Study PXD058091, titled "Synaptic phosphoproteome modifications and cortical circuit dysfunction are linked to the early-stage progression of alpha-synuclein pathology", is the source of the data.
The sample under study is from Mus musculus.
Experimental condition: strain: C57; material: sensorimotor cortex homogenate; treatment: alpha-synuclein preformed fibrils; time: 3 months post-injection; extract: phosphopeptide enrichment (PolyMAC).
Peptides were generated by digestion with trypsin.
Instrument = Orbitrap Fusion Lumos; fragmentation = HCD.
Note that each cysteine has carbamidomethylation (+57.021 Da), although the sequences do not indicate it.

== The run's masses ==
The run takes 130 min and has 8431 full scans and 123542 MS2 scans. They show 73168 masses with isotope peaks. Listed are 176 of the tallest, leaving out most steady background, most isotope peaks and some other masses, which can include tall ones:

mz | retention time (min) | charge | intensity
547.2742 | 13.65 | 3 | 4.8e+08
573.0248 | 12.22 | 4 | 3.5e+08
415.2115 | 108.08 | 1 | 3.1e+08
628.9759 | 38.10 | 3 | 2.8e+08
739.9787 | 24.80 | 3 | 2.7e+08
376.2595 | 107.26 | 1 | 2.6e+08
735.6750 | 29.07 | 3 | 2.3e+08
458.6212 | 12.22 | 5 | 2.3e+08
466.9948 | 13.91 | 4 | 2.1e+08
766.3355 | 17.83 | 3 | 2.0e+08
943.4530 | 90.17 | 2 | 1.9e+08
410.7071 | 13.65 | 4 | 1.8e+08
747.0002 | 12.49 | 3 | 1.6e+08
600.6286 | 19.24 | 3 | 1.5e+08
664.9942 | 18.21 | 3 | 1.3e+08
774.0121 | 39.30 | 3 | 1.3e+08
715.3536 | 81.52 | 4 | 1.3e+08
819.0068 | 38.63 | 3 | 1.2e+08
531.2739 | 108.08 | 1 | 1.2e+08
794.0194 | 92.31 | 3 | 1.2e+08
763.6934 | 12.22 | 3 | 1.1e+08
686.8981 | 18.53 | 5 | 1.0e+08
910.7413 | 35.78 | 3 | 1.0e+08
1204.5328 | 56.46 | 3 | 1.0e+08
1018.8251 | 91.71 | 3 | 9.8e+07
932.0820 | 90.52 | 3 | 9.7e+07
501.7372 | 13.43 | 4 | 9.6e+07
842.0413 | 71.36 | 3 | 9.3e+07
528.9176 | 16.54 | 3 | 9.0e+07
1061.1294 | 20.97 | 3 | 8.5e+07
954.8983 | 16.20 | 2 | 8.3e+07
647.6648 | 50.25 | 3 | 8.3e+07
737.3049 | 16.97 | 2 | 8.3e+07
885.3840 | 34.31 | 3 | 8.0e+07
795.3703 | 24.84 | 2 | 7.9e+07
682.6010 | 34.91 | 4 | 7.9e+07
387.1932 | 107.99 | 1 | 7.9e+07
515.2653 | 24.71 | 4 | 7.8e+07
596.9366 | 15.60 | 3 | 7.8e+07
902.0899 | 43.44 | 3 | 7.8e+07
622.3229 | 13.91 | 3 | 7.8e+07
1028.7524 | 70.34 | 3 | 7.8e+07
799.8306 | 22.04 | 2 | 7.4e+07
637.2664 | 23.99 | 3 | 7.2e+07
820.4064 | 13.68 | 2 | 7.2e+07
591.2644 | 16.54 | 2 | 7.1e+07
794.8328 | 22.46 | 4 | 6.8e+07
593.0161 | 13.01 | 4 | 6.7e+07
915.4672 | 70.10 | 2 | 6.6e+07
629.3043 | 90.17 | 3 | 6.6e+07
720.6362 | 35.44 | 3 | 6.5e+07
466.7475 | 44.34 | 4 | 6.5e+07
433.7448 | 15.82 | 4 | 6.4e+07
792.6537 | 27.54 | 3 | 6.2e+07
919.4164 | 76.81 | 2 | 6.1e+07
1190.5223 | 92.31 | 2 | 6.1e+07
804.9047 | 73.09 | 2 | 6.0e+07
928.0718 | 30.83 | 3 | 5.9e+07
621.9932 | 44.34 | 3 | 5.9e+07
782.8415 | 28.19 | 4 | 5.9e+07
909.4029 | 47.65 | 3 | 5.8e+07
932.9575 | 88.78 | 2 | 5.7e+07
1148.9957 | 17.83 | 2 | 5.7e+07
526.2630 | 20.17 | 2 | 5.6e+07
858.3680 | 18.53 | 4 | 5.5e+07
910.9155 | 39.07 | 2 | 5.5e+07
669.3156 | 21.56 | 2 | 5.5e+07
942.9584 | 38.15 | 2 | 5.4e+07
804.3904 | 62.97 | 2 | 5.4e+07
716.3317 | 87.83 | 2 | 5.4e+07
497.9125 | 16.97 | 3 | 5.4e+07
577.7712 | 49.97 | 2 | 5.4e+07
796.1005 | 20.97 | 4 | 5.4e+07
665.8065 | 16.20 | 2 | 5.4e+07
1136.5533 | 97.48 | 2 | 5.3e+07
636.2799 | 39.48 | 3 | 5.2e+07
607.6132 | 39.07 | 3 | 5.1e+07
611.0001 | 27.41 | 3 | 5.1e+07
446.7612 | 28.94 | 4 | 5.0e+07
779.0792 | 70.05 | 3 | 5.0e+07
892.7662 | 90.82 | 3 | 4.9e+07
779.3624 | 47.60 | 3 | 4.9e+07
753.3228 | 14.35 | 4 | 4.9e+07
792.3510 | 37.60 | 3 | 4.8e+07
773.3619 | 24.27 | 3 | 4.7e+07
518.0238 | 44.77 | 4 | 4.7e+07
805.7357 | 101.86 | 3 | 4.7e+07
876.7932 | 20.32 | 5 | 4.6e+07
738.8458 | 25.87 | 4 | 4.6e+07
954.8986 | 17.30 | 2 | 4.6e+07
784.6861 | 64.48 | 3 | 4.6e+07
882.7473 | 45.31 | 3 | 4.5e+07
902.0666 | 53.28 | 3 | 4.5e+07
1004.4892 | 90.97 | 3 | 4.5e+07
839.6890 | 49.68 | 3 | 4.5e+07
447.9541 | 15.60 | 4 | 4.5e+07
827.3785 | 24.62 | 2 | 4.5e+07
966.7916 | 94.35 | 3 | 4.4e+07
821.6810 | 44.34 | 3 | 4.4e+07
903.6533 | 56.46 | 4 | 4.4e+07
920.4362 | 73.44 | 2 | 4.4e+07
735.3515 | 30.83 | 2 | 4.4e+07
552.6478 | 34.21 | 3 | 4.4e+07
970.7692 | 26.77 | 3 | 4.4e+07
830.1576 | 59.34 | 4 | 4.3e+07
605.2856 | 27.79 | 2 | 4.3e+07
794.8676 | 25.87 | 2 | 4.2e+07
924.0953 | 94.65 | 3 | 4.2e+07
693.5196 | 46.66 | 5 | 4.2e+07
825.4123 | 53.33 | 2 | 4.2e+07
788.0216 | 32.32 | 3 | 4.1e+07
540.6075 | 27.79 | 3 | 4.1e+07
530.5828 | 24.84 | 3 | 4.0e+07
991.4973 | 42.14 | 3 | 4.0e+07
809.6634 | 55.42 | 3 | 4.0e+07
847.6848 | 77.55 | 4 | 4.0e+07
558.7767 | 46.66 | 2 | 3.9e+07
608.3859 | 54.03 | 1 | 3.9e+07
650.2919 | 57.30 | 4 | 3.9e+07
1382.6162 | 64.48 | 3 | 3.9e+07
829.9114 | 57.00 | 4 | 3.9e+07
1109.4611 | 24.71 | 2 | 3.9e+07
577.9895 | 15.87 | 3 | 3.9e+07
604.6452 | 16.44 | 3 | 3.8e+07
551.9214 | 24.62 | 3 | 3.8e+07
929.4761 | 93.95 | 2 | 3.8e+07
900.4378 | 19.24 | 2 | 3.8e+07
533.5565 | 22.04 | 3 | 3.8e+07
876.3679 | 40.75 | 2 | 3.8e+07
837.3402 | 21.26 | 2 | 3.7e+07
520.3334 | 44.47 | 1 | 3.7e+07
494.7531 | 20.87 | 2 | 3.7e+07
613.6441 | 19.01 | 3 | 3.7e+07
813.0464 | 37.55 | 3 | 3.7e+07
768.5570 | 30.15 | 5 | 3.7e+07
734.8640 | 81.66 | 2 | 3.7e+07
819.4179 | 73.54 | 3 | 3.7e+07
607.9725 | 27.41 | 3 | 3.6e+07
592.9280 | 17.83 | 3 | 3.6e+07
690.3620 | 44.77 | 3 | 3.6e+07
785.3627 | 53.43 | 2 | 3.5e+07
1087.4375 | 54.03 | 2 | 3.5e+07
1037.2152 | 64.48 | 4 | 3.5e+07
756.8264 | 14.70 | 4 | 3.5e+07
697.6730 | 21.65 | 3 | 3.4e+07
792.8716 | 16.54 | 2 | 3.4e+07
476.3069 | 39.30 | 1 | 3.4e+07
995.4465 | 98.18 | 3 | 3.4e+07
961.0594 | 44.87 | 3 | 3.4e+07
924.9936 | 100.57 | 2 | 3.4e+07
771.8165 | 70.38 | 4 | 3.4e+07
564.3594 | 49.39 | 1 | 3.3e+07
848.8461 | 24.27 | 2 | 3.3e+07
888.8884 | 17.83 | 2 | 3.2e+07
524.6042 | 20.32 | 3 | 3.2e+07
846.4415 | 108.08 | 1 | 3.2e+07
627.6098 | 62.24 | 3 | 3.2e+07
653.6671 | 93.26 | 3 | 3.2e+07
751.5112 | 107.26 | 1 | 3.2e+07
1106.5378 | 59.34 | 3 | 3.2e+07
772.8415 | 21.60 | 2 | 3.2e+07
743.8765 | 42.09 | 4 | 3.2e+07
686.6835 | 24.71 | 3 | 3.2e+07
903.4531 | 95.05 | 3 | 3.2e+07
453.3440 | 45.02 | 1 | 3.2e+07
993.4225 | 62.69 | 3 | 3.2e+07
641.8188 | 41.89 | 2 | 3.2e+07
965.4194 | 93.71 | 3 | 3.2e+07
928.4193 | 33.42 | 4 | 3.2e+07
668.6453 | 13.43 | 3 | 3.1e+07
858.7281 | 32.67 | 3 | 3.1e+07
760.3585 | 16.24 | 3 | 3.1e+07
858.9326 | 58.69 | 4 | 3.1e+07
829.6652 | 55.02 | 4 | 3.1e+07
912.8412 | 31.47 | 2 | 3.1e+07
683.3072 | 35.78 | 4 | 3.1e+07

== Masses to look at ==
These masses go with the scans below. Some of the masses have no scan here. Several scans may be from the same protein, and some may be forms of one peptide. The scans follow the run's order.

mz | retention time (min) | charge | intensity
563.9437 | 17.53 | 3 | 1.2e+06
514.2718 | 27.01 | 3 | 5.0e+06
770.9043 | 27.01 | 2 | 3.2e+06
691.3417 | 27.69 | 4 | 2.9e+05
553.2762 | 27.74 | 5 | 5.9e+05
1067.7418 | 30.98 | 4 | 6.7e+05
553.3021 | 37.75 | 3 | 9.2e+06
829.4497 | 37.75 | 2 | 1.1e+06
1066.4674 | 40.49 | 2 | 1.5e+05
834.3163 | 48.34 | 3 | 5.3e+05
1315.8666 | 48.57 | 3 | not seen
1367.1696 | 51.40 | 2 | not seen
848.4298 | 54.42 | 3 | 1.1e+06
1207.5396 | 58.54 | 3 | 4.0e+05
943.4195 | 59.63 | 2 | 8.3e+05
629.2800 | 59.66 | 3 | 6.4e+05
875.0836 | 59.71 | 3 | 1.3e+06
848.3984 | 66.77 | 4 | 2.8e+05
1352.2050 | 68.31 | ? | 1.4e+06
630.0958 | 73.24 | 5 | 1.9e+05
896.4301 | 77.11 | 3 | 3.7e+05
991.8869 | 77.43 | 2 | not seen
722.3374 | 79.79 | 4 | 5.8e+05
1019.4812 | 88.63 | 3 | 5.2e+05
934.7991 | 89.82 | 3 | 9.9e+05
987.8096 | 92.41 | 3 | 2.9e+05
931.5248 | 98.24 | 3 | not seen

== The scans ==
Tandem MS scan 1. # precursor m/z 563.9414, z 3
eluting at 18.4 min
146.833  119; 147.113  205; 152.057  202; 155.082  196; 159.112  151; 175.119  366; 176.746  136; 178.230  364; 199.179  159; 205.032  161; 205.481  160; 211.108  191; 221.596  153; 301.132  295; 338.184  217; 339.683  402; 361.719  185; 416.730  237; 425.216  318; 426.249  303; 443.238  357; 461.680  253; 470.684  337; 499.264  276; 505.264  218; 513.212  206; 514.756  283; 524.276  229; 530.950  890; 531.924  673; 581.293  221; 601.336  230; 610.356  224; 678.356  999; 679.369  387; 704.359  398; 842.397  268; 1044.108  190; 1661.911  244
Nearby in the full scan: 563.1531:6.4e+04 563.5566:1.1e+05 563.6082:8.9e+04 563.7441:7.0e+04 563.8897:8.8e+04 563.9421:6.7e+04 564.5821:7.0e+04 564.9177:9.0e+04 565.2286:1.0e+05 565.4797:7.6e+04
Plausible peptides: no confident match

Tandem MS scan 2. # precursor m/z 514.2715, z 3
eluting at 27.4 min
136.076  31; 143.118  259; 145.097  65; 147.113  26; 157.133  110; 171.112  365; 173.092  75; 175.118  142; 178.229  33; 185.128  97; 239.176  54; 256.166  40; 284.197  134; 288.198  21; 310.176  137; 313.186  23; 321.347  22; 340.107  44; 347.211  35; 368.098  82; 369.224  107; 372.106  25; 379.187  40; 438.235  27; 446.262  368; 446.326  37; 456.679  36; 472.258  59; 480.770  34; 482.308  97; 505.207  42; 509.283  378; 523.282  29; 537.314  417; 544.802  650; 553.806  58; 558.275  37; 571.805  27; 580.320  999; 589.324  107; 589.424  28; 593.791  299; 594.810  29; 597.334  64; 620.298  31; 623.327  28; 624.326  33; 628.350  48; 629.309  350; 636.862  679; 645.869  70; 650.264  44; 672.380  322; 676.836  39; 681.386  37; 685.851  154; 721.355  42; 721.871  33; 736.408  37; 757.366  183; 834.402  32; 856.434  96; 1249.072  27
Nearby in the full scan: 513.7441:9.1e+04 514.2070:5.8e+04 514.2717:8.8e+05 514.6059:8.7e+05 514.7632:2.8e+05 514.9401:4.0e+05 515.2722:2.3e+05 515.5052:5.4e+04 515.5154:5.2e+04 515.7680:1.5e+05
Plausible peptides:
1. VALAAGS[+79.9663]PTRPPPAR (confident)
From: Apical junction component 1 homolog (Ajm1, A2AJA9)
Ions assigned:
- a2, 143.12
- internal-AL-CO, 157.13
- b2, 171.11
- y1, 175.12
- internal-AL, 185.13
- internal-ALA, 256.17
- b3, 284.20
- internal-LAAG, 313.19
- y6^2, 347.21
- y8^2, 446.26
- y9-H3PO4^2, 480.77
- y10-H3PO4^2, 509.28
- y5, 537.31
- y11-H3PO4^2, 544.80
- y10^2, 558.28
- y12-H3PO4^2, 580.32
- y11^2, 593.79
- y12-H2O^2, 620.30
- y12^2, 629.31
- y13-H3PO4^2, 636.86
- y14-H3PO4^2, 672.38
- y13^2, 685.85
Probably co-isolated: TAVCDIPPR/2 at m/z 514.76, with b2 173.09, y3 369.22, y4 482.31, y5 597.33, y6 757.37, y7 856.43

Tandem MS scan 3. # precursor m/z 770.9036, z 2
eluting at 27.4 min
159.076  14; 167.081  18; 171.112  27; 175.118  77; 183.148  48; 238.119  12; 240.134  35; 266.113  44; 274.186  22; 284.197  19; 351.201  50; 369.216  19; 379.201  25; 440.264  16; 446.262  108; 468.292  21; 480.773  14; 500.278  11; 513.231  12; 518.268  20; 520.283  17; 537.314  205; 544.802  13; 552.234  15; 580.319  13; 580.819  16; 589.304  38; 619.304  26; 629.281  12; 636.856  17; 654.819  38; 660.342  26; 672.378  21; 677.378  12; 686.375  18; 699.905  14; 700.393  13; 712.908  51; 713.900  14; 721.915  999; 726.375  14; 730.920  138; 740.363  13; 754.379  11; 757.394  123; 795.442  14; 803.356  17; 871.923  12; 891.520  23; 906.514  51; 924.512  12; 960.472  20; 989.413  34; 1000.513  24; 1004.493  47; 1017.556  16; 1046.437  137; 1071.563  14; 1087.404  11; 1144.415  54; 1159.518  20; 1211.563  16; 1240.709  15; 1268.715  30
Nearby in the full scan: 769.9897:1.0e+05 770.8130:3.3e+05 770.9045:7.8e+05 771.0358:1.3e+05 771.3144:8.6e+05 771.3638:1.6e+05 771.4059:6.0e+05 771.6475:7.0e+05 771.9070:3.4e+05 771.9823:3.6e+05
Same neutral mass as scan 2, in a different charge state and at about the same time. Recurring here: that scan's b2, b3, y1, y5 and y8^2.
Plausible peptides:
1. VALAAGS[+79.9663]PTRPPPAR (confident)
From: Apical junction component 1 homolog (Ajm1, A2AJA9)
Ions assigned:
- b2, 171.11
- y1, 175.12
- b3, 284.20
- y4, 440.26
- y8^2, 446.26
- y9-H3PO4^2, 480.77
- y5-NH3, 520.28
- y5, 537.31
- y11-H3PO4^2, 544.80
- y12-H3PO4^2, 580.32
- y12-H3PO4^2 iso1, 580.82
- y13-H3PO4^2, 636.86
- y14-H3PO4^2, 672.38
- p-H3PO4^2, 721.92
- y8, 891.52
- b10-H3PO4, 906.51
- b10, 1004.49
- y10-H3PO4, 1017.56
- b14-H3PO4, 1268.72

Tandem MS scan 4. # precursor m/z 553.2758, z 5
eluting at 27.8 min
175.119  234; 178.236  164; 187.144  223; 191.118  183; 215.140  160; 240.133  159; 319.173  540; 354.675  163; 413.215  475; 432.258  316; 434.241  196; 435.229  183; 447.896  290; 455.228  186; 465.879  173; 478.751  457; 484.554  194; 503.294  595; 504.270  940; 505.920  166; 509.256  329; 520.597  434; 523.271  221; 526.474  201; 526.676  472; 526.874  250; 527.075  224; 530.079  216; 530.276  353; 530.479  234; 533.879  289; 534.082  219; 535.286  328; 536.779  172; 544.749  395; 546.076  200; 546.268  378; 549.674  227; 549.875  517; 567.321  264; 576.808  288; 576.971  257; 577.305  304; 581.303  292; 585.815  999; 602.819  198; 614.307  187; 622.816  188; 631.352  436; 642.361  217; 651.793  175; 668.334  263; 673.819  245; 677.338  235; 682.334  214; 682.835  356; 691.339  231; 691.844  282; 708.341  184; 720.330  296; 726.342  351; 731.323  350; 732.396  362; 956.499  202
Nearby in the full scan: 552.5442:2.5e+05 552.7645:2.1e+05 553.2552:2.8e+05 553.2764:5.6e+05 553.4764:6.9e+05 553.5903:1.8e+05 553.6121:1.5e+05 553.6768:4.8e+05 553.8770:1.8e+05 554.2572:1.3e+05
Plausible peptides:
1. EKDRQS[+79.9663]PLHGNHITISHTQAIGSR (confident)
From: Glucocorticoid-induced transcript 1 protein (Glcci1, Q8K3I9)
Ions assigned:
- y1, 175.12
- internal-IT-CO, 187.14
- internal-IT, 215.14
- b2-H2O, 240.13
- y3, 319.17
- y4, 432.26
- y8^2, 435.23
- y9^2, 478.75
- y5, 503.29
- y10^2, 535.29
- p-H2O^5, 549.67
- p-NH3^5, 549.88
- y11-H2O^2, 576.81
- y16^3, 576.97
- y11-NH3^2, 577.31
- y11^2, 585.82
- b11-H3PO4^2, 622.82
- y6, 631.35
- y12^2, 642.36
- b12-H3PO4^2, 691.34
- b12-H3PO4^2 iso1, 691.84
- b6-H3PO4, 726.34
- b12-H2O^2, 731.32
- y7, 732.40
- y9, 956.50

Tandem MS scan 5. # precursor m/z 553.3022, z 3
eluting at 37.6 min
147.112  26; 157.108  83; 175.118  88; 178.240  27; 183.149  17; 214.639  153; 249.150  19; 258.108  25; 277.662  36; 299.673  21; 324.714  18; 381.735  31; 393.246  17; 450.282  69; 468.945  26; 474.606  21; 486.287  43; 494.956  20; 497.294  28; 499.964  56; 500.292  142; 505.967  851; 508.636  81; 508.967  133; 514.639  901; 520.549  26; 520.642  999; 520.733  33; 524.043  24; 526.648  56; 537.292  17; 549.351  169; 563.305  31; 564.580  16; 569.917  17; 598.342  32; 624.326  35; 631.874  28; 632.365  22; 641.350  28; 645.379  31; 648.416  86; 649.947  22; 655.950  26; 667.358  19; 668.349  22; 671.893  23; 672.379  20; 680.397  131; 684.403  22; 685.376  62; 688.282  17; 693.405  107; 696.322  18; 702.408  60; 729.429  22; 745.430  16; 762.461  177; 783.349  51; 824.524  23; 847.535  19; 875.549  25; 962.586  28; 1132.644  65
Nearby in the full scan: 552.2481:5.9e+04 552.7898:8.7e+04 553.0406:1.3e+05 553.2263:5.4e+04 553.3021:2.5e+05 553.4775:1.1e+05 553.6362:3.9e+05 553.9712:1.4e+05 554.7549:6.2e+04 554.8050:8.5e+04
Plausible peptides:
1. RPPVVVNLSTS[+79.9663]PRR (confident)
From: Apical junction component 1 homolog (Ajm1, A2AJA9)
Ions assigned:
- y1-H2O, 157.11
- y1, 175.12
- y3^2, 214.64
- y4-H3PO4^2, 249.15
- y5-H3PO4^2, 299.67
- b6^2, 324.71
- b7^2, 381.74
- b4, 450.28
- y4-H3PO4, 497.29
- p-H3PO4^3, 520.64
- b5, 549.35
- y5-H3PO4, 598.34
- b6, 648.42
- y6-H3PO4, 685.38
- b13-H3PO4^2, 693.41
- y5, 696.32
- y13-H3PO4^2, 702.41
- b7-NH3, 745.43
- b7, 762.46
- y6, 783.35
- b8, 875.55
- b9, 962.59
- b11-H3PO4, 1132.64

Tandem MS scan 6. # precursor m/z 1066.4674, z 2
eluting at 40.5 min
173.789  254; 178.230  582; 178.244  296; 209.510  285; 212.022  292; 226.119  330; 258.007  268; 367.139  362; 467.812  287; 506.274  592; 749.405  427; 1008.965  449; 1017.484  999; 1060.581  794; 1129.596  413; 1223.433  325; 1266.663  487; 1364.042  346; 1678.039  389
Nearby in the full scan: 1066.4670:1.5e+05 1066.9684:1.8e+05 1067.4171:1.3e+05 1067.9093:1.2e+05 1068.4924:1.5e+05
Plausible peptides:
1. DNHSQADHS[+79.9663]PLTTAAPFSR (probable)
From: SH3 domain-binding protein 1 (Sh3bp1, P55194)
Ions assigned:
- b3, 367.14
- y4, 506.27
- y7, 749.41
- y18^2, 1008.97
- p-H3PO4^2, 1017.48
- y10, 1060.58
- y11-H3PO4, 1129.60
- y12-H3PO4, 1266.66

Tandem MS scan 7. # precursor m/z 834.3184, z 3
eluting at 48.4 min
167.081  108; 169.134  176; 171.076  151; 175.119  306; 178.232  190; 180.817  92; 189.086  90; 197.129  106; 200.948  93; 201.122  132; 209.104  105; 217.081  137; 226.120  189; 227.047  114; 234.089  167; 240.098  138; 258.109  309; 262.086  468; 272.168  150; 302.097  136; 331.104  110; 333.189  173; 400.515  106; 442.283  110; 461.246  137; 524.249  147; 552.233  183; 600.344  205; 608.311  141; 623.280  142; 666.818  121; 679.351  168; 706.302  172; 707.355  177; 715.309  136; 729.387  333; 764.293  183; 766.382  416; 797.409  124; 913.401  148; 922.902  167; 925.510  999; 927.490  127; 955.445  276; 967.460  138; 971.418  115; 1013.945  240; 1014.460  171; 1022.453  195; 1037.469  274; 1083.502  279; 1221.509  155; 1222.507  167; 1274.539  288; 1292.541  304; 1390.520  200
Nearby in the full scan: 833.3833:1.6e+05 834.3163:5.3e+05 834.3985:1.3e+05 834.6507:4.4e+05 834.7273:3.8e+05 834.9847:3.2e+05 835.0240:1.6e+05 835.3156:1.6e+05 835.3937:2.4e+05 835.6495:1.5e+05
Plausible peptides:
1. TCSLGEDIHAS[+79.9663]DSS[+79.9663]DSAFQSAR (possible)
2. TCSLGEDIHAS[+79.9663]DS[+79.9663]SDSAFQSAR (possible)
3. TCSLGEDIHASDS[+79.9663]S[+79.9663]DSAFQSAR (unlikely)
From: Prickle-like protein 1 (Prickle1, Q3U5C7)
Ions assigned, taking the likeliest candidate:
- y1, 175.12
- a2, 234.09
- b2, 262.09
- internal-GED, 302.10
- b3-H2O, 331.10
- y3, 333.19
- y4, 461.25
- y5, 608.31
- y6, 679.35
- y14-H3PO4^2, 764.29
- y7, 766.38
- y10-H3PO4, 1037.47
- y13-H3PO4, 1390.52

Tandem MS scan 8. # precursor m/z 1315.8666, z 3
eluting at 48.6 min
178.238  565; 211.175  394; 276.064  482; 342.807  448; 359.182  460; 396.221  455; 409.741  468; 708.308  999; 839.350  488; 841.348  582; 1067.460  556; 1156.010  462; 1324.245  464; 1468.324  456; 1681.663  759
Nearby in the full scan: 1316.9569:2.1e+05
Plausible peptides:
1. S[+79.9663]PPASAGSTEEPTGSGEAADASPEPSADEDDLMTCSNAR selected as M+1 (unlikely)
2. SPPASAGSTEEPTGSGEAADAS[+79.9663]PEPSADEDDLMTCSNAR selected as M+1 (unlikely)
3. SPPASAGS[+79.9663]TEEPTGSGEAADASPEPSADEDDLMTCSNAR selected as M+1 (unlikely)
4. SPPAS[+79.9663]AGSTEEPTGSGEAADASPEPSADEDDLMTCSNAR selected as M+1 (unlikely)
From: Apical junction component 1 homolog (Ajm1, A2AJA9), if the peptide is right
Ions assigned, taking the likeliest candidate:
- y6, 708.31
- y7, 839.35
- y15^2, 841.35
- y9, 1067.46

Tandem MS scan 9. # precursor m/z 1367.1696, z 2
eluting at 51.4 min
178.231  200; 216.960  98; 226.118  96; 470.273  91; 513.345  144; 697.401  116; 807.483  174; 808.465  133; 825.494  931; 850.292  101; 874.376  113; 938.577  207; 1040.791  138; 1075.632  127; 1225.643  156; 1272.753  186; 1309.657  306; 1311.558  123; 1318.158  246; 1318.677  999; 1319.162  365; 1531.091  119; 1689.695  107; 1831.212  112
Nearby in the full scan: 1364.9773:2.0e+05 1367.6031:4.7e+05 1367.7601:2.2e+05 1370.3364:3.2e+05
Plausible peptides:
1. SVYGVTDETQSQS[+79.9663]PVHIPSQPIRK (unlikely)
2. S[+79.9663]VYGVTDETQSQSPVHIPSQPIRK (unlikely)
3. SVYGVTDETQS[+79.9663]QSPVHIPSQPIRK (unlikely)
From: Regulator of G-protein signaling 6 (Rgs6, Q9Z2H2), if the peptide is right
Ions assigned, taking the likeliest candidate:
- y4, 513.35
- y7-H2O, 807.48
- y7-NH3, 808.47
- y7, 825.49
- y8, 938.58
- y9, 1075.63
- p-H3PO4^2, 1318.16

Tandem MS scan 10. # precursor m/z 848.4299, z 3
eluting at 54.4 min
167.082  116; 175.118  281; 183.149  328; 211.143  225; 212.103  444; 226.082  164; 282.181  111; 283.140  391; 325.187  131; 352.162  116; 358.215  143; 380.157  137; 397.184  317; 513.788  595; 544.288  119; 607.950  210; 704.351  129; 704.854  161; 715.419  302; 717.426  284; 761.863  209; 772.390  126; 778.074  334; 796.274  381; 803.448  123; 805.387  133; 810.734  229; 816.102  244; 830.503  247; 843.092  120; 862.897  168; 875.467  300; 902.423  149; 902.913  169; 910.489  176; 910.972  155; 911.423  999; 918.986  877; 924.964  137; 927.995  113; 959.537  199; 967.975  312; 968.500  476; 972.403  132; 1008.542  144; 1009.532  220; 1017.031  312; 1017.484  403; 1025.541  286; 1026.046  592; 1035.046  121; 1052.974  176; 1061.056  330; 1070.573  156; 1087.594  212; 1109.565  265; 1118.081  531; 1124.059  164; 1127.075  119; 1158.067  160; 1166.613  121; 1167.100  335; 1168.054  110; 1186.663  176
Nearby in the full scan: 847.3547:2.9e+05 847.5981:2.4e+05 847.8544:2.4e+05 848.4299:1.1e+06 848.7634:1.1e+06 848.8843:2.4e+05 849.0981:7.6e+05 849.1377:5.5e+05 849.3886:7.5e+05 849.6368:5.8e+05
Plausible peptides:
1. IPNANVSGSHRGS[+79.9663]VQELSTIQIR (likely)
2. IPNANVSGS[+79.9663]HRGSVQELSTIQIR (unlikely)
From: A-type voltage-gated potassium channel KCND2 (Kcnd2, Q9Z0V2)
Ions assigned, taking the likeliest candidate:
- y1, 175.12
- a2, 183.15
- b2, 211.14
- internal-PNA, 283.14
- b3, 325.19
- internal-PNAN, 397.18
- y6, 717.43
- y14-H3PO4^2, 803.45
- y22^3, 810.73
- y7, 830.50
- y16-H3PO4^2, 875.47
- y17-H3PO4^2, 918.99
- y8, 959.54
- y17^2, 967.98
- y19-H3PO4^2, 1025.54
- y19-H3PO4^2 iso1, 1026.05
- y20-H3PO4^2, 1061.06
- y9-NH3, 1070.57
- y9, 1087.59
- y21-H3PO4^2, 1118.08
- y21-H2O^2, 1158.07
- y22-H3PO4^2, 1166.61
- y10, 1186.66

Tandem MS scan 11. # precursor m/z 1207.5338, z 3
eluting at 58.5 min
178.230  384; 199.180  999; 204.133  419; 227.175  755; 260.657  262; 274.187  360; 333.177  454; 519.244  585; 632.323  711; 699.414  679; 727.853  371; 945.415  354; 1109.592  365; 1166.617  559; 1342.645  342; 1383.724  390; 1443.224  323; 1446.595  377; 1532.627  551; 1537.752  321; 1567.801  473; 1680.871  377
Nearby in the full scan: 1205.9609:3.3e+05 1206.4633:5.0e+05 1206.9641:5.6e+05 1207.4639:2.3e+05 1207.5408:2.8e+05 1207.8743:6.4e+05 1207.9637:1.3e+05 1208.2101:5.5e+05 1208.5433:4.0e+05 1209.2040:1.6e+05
Plausible peptides:
1. LIAASSRPNQAGSEGQLVLSSS[+79.9663]QSEES[+79.9663]DLGEEGK (unlikely)
2. LIAASSRPNQAGSEGQLVLS[+79.9663]SSQSEES[+79.9663]DLGEEGK (unlikely)
3. LIAASSRPNQAGSEGQLVLSS[+79.9663]SQSEES[+79.9663]DLGEEGK (unlikely)
4. LIAASSRPNQAGSEGQLVLSSSQS[+79.9663]EES[+79.9663]DLGEEGK (unlikely)
From: DCC-interacting protein 13-alpha (Appl1, Q8K3H0), if the peptide is right
Ions assigned, taking the likeliest candidate:
- a2, 199.18
- y2, 204.13
- b2, 227.18
- y3, 333.18
- y5, 519.24
- y6, 632.32
- b7, 699.41
- y9-H3PO4, 945.42
- b11, 1109.59
- b12, 1166.62
- b16, 1567.80
- b17, 1680.87

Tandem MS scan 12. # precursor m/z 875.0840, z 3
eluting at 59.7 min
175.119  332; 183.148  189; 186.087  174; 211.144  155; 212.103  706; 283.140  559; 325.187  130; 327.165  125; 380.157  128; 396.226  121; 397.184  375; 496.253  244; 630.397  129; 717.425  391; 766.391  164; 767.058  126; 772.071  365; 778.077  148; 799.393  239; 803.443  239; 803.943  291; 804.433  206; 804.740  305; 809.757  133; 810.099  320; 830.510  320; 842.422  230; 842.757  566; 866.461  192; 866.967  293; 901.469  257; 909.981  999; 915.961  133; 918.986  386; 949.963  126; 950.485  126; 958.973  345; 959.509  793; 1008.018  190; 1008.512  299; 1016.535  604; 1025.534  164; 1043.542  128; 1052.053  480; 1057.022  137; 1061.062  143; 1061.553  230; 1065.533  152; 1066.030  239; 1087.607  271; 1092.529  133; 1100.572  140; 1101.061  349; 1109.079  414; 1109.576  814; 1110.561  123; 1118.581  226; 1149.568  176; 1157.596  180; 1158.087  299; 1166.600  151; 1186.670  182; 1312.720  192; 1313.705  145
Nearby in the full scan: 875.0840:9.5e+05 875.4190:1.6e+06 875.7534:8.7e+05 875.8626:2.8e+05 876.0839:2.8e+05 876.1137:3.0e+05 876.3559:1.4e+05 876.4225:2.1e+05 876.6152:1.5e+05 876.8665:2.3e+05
Plausible peptides:
1. IPNANVS[+79.9663]GSHRGS[+79.9663]VQELSTIQIR (likely)
2. IPNANVSGS[+79.9663]HRGS[+79.9663]VQELSTIQIR (unlikely)
From: A-type voltage-gated potassium channel KCND2 (Kcnd2, Q9Z0V2)
Ions assigned, taking the likeliest candidate:
- y1, 175.12
- a2, 183.15
- b2, 211.14
- internal-PNA, 283.14
- b3, 325.19
- b4, 396.23
- internal-PNAN, 397.18
- internal-PNANV, 496.25
- y5, 630.40
- y6, 717.43
- y14-H3PO4^2, 803.44
- y14-H3PO4^2 iso1, 803.94
- y7, 830.51
- p-H3PO4^3, 842.42
- p-H3PO4^3 iso1, 842.76
- y17-H3PO4^2, 958.97
- y18-H3PO4^2, 1008.51
- y19-H3PO4^2, 1065.53
- y19-H3PO4^2 iso1, 1066.03
- y9, 1087.61
- y10, 1186.67
- y12-H3PO4, 1312.72

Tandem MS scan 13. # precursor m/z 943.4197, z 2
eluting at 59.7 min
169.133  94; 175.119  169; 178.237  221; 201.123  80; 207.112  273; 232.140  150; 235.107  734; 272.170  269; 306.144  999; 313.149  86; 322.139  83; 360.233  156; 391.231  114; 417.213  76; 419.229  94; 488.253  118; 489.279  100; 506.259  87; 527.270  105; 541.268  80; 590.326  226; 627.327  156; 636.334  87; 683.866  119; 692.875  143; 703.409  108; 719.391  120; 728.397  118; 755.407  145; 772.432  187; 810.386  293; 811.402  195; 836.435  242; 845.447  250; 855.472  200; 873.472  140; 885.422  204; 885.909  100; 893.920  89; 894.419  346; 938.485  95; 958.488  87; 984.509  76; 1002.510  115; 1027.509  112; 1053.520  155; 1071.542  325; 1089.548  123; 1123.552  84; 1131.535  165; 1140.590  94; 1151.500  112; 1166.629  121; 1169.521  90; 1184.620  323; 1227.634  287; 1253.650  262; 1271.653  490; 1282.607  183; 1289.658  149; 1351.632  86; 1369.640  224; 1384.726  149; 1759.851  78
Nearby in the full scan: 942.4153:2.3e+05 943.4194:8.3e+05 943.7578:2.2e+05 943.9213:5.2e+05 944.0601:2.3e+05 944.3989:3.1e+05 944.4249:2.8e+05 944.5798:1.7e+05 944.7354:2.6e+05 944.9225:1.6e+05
Plausible peptides:
1. YAALSLS[+79.9663]ETS[+79.9663]LTEKGR (probable)
From: Apical junction component 1 homolog (Ajm1, A2AJA9)
Ions assigned:
- y1, 175.12
- a2, 207.11
- y2, 232.14
- b2, 235.11
- b3, 306.14
- y3, 360.23
- a4, 391.23
- b4, 419.23
- b5-H2O, 488.25
- y4, 489.28
- b5, 506.26
- y5, 590.33
- y6, 703.41
- y7-H3PO4, 772.43
- y8-H3PO4, 873.47
- p-H3PO4^2, 894.42
- y9-H3PO4, 1002.51
- y10-H3PO4, 1169.52
- y11-H3PO4, 1282.61
- y12-H3PO4, 1369.64

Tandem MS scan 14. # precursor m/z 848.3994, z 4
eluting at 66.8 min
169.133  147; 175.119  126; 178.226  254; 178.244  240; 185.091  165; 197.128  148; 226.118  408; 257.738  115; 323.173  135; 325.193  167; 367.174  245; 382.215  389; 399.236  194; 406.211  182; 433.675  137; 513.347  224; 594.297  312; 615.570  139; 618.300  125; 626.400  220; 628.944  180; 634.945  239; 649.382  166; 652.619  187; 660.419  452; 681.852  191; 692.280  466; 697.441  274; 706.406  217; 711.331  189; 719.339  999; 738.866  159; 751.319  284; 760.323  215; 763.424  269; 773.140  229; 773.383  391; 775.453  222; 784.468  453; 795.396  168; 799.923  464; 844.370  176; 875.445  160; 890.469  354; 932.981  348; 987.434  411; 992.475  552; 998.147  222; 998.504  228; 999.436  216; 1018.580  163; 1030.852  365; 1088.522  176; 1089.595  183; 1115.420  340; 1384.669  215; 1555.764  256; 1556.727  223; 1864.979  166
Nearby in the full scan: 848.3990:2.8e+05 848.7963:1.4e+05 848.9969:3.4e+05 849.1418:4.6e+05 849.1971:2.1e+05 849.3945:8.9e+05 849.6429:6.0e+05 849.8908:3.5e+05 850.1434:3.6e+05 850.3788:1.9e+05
Plausible peptides:
1. RLEIHGGPPQNYIS[+79.9663]S[+79.9663]HTSEENVSAGPAILR selected as M+1 (unlikely)
2. RLEIHGGPPQNYISS[+79.9663]HTS[+79.9663]EENVSAGPAILR selected as M+1 (unlikely)
3. RLEIHGGPPQNYIS[+79.9663]SHTS[+79.9663]EENVSAGPAILR selected as M+1 (unlikely)
4. RLEIHGGPPQNYISS[+79.9663]HT[+79.9663]SEENVSAGPAILR selected as M+1 (unlikely)
From: DmX-like protein 1 (Dmxl1, Q6PNC0), if the peptide is right
Ions assigned, taking the likeliest candidate:
- y1, 175.12
- b5^2, 325.19
- b7^2, 382.22
- b3, 399.24
- y6, 626.40
- b5, 649.38
- b12^2, 681.85
- y7, 697.44
- b6, 706.41
- b7, 763.42
- y8, 784.47

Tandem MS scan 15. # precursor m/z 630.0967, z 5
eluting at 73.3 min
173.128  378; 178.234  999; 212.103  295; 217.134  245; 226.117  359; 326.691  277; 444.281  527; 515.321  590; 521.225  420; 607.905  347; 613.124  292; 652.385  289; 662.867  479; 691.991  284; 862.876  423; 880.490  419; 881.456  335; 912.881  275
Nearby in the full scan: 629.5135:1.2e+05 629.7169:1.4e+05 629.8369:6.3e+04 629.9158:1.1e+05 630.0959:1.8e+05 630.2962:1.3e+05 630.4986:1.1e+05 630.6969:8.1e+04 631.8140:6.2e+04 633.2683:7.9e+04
Plausible peptides:
1. DKLMGQRES[+79.9663]PAHDM[+15.9949]EPFSIDLHAPLSK selected as M+1 (unlikely)
2. DKLM[+15.9949]GQRES[+79.9663]PAHDMEPFSIDLHAPLSK selected as M+1 (unlikely)
From: Endosomal/lysosomal proton channel TMEM175 (Tmem175, Q9CXY1), if the peptide is right
Ions assigned, taking the likeliest candidate:
- b2-H2O, 226.12
- y6^2, 326.69
- y4, 444.28
- y5, 515.32
- b15^3, 607.91
- y6, 652.39
- y12^2, 662.87
- y8, 880.49

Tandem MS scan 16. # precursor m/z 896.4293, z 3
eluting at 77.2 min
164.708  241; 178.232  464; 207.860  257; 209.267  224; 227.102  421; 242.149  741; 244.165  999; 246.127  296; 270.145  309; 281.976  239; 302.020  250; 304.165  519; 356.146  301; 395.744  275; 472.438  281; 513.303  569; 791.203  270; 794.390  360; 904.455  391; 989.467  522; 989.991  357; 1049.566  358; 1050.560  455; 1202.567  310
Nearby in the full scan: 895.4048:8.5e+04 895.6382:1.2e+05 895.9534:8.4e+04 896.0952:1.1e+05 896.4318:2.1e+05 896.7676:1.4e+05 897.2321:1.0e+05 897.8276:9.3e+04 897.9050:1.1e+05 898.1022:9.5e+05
Plausible peptides: not identified

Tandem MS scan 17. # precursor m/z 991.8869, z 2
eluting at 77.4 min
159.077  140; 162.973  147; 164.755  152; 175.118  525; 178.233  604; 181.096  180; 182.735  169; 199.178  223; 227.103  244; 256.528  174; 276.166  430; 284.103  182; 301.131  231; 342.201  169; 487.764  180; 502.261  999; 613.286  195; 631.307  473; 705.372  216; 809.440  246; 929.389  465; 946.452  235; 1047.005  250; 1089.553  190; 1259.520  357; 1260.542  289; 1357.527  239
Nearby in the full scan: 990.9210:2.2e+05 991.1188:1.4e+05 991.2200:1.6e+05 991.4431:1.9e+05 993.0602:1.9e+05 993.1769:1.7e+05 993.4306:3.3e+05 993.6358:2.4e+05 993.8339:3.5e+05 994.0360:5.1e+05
Plausible peptides:
1. LLDWNS[+79.9663]FNS[+79.9663]DEPETR (confident)
From: C2 calcium-dependent domain containing 5 (C2cd5, A0A0N4SW58)
Ions assigned:
- y1, 175.12
- a2, 199.18
- internal-EP, 227.10
- y2, 276.17
- internal-WN, 301.13
- b3, 342.20
- y4, 502.26
- y5-H2O, 613.29
- y5, 631.31
- y8-H3PO4, 929.39

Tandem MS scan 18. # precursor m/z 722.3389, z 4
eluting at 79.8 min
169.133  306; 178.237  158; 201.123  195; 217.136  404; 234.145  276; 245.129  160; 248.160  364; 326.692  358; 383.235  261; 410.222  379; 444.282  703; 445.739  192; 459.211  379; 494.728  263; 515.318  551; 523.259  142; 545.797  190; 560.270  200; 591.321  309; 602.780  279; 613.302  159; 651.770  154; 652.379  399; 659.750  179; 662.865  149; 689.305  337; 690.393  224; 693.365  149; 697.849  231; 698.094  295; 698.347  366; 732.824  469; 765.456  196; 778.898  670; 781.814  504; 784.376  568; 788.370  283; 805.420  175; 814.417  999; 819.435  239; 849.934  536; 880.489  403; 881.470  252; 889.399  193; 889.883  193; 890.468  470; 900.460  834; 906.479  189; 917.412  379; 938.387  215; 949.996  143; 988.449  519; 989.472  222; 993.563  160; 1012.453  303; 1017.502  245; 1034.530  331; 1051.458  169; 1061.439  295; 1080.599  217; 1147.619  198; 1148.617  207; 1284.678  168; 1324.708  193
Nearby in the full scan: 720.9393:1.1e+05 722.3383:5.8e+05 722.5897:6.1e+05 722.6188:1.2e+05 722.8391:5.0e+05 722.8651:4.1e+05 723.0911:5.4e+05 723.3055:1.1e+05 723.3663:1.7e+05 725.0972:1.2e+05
Plausible peptides:
1. LMGQRES[+79.9663]PAHDMEPFSIDLHAPLSK (confident)
From: Endosomal/lysosomal proton channel TMEM175 (Tmem175, Q9CXY1)
Ions assigned:
- a2, 217.14
- y2, 234.15
- b2, 245.13
- y6^2, 326.69
- y7^2, 383.24
- y4, 444.28
- y5, 515.32
- internal-PFSID, 560.27
- b11-H3PO4^2, 602.78
- b11^2, 651.77
- y6, 652.38
- y12^2, 662.87
- p-H3PO4^4, 697.85
- p-H3PO4^4 iso1, 698.09
- p-H3PO4^4 iso2, 698.35
- b13-H3PO4^2, 732.82
- y7, 765.46
- b13^2, 781.81
- b7-H3PO4, 784.38
- y8, 880.49
- b16-H2O^2, 938.39
- y9, 993.56
- b18-H3PO4^2, 1012.45
- b18^2, 1061.44
- y10, 1080.60
- y12, 1324.71

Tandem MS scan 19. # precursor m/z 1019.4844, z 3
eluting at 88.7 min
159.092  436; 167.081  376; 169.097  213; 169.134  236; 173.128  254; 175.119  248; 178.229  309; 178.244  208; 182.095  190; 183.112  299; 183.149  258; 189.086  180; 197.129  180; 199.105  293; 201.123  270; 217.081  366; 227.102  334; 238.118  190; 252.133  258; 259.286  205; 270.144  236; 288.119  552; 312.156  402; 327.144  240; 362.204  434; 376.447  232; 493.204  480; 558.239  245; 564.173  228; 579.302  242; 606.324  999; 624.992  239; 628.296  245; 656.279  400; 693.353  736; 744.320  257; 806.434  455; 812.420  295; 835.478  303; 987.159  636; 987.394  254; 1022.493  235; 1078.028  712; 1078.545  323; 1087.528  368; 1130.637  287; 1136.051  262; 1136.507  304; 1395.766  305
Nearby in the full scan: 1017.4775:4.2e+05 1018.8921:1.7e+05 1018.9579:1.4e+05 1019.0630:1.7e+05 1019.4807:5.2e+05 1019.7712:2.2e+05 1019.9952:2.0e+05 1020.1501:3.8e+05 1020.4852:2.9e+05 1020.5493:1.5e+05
Plausible peptides:
1. ISEASWLPEEHYSSS[+79.9663]PEKILSPFSQK (unlikely)
2. ISEASWLPEEHYSS[+79.9663]SPEKILSPFSQK (unlikely)
3. ISEASWLPEEHYS[+79.9663]SSPEKILSPFSQK (unlikely)
4. ISEAS[+79.9663]WLPEEHYSSSPEKILSPFSQK (unlikely)
From: DmX-like protein 1 (Dmxl1, Q6PNC0), if the peptide is right
Ions assigned, taking the likeliest candidate:
- imm(W), 159.09
- a2, 173.13
- b2-H2O, 183.11
- b2, 201.12
- internal-SEA, 288.12
- b3-H2O, 312.16
- y3, 362.20
- internal-PEEH, 493.20
- y5, 606.32
- y6, 693.35
- y7, 806.43
- y17^2, 1022.49

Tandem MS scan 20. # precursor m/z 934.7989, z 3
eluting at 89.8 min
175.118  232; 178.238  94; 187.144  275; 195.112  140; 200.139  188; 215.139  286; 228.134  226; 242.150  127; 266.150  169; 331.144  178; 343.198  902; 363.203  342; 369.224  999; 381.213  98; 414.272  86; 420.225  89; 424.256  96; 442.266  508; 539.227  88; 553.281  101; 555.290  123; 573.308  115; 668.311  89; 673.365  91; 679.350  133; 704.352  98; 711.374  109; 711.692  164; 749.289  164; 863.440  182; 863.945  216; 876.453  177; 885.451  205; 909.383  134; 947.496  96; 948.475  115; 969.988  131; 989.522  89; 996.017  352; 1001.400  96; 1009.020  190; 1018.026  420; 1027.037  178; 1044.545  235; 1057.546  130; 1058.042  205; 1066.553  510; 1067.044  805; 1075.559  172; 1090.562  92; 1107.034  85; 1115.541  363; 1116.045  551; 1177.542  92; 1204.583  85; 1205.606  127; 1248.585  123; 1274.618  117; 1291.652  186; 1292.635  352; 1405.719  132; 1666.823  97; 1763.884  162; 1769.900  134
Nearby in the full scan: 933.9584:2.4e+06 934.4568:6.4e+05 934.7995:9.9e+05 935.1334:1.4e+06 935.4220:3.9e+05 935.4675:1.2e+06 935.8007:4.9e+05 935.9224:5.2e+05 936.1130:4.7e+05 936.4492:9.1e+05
Plausible peptides:
1. TLQVMPPPAPGPLLASWHGGTGTS[+79.9663]PPR (possible)
2. TLQVMPPPAPGPLLASWHGGT[+79.9663]GTSPPR (unlikely)
3. TLQVMPPPAPGPLLASWHGGTGT[+79.9663]SPPR (unlikely)
From: Apical junction component 1 homolog (Ajm1, A2AJA9)
Ions assigned, taking the likeliest candidate:
- y1, 175.12
- a2, 187.14
- internal-PP, 195.11
- internal-QV-CO, 200.14
- b2, 215.14
- internal-QV, 228.13
- internal-LQ, 242.15
- internal-PPA, 266.15
- b3, 343.20
- internal-PPPA, 363.20
- y3, 369.22
- a4, 414.27
- internal-PPAPG, 420.23
- b4-H2O, 424.26
- b4, 442.27
- b5-H2O, 555.29
- b5, 573.31
- y18-H3PO4^2, 885.45
- y9, 909.38
- b18^2, 947.50
- y10-H3PO4, 948.48
- b20-NH3^2, 996.02
- y21-H3PO4^2, 1018.03
- y22-H3PO4^2, 1066.55
- y22-NH3^2, 1107.03
- y22^2, 1115.54
- y22^2 iso1, 1116.05
- y18-H3PO4, 1769.90

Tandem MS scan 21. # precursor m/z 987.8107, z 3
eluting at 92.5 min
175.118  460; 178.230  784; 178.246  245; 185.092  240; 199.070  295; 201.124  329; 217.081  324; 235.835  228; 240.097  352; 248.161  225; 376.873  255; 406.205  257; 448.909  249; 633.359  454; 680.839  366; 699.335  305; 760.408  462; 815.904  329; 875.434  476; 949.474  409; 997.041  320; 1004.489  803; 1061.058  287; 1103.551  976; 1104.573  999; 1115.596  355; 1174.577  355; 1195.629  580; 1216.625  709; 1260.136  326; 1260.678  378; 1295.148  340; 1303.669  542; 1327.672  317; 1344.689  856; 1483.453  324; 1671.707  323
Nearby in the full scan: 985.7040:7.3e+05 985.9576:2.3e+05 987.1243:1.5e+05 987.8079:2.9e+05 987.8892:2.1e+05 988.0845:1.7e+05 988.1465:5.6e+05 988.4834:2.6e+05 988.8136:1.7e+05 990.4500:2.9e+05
Plausible peptides:
1. EQSES[+79.9663]LSELRQHLQLVEDETELLR (probable)
From: Microtubule cross-linking factor 3 (Mtcl3, Q6NZL0)
Ions assigned:
- y1, 175.12
- internal-SE-H2O, 199.07
- internal-SE, 217.08
- b2-H2O, 240.10
- y6, 760.41
- y7, 875.43
- y8, 1004.49
- y17^2, 1061.06
- y9, 1103.55
- y18^2, 1104.57
- y20-H3PO4^2, 1195.63
- y10, 1216.63
- y21-H3PO4^2, 1260.14
- y22-H3PO4^2, 1303.67
- y11-NH3, 1327.67
- y11, 1344.69

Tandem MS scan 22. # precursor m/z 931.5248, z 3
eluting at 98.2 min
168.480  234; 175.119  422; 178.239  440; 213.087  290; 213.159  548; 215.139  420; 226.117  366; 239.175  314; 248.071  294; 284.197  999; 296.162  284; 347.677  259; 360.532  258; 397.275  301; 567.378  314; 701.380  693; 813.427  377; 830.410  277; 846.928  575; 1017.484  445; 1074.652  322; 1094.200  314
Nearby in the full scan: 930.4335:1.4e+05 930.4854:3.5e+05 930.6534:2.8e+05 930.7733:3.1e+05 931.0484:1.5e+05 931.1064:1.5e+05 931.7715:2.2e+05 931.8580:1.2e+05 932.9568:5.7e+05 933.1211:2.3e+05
Plausible peptides:
1. VIALIGIATAADGLVTQYHALPVETQK (possible)
From: Palmitoyl-protein thioesterase ABHD10, mitochondrial (Abhd10, Q6PE15), if the peptide is right
Ions assigned:
- b2, 213.16
- b3, 284.20
- b4, 397.28
- b6, 567.38
- y6, 701.38

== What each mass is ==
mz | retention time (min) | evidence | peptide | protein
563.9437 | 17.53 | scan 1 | no label | -
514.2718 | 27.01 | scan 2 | VALAAGS[+79.9663]PTRPPPAR | Ajm1
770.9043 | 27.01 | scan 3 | VALAAGS[+79.9663]PTRPPPAR | Ajm1
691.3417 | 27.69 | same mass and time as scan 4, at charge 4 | EKDRQS[+79.9663]PLHGNHITISHTQAIGSR | Glcci1
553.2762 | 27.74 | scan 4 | EKDRQS[+79.9663]PLHGNHITISHTQAIGSR | Glcci1
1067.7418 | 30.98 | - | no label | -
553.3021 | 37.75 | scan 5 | RPPVVVNLSTS[+79.9663]PRR | Ajm1
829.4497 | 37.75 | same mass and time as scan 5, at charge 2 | RPPVVVNLSTS[+79.9663]PRR | Ajm1
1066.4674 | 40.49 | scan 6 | DNHSQADHS[+79.9663]PLTTAAPFSR | Sh3bp1
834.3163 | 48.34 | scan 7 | TCSLGEDIHAS[+79.9663]DSS[+79.9663]DSAFQSAR (site uncertain) | Prickle1
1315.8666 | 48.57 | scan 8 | S[+79.9663]PPASAGSTEEPTGSGEAADASPEPSADEDDLMTCSNAR selected as M+1 (only a guess) | Ajm1, if the peptide is right
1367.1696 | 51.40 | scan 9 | SVYGVTDETQSQS[+79.9663]PVHIPSQPIRK (only a guess) | Rgs6, if the peptide is right
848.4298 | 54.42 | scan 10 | IPNANVSGSHRGS[+79.9663]VQELSTIQIR (site uncertain) | Kcnd2
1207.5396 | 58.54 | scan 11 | LIAASSRPNQAGSEGQLVLSSS[+79.9663]QSEES[+79.9663]DLGEEGK (only a guess) | Appl1, if the peptide is right
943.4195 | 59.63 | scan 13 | YAALSLS[+79.9663]ETS[+79.9663]LTEKGR | Ajm1
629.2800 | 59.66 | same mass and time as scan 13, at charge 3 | YAALSLS[+79.9663]ETS[+79.9663]LTEKGR | Ajm1
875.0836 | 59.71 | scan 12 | IPNANVS[+79.9663]GSHRGS[+79.9663]VQELSTIQIR (site uncertain) | Kcnd2
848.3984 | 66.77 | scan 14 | RLEIHGGPPQNYIS[+79.9663]S[+79.9663]HTSEENVSAGPAILR selected as M+1 (only a guess) | Dmxl1, if the peptide is right
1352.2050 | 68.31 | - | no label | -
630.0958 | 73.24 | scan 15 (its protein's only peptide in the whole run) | DKLMGQRES[+79.9663]PAHDM[+15.9949]EPFSIDLHAPLSK selected as M+1 (only a guess) | Tmem175, if the peptide is right (rests on one peptide)
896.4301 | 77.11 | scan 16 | no label | -
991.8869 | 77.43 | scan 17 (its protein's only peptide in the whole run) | LLDWNS[+79.9663]FNS[+79.9663]DEPETR | C2cd5 (rests on one peptide)
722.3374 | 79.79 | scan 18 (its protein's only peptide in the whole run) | LMGQRES[+79.9663]PAHDMEPFSIDLHAPLSK | Tmem175 (rests on one peptide)
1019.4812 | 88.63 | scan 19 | ISEASWLPEEHYSSS[+79.9663]PEKILSPFSQK (only a guess) | Dmxl1, if the peptide is right
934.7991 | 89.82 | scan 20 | TLQVMPPPAPGPLLASWHGGTGTS[+79.9663]PPR (site uncertain) | Ajm1
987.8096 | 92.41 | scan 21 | EQSES[+79.9663]LSELRQHLQLVEDETELLR | Mtcl3
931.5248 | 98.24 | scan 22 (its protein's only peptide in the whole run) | VIALIGIATAADGLVTQYHALPVETQK (uncertain) | Abhd10, if the peptide is right (rests on one peptide)

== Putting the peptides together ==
- Scans 2, 3, 5, 13 and 20: 4 peptides of Apical junction component 1 homolog (Ajm1, A2AJA9). These scans cover residues 411-437, 489-518 and 848-862 of its 974 residues. Scan 8 may belong here too.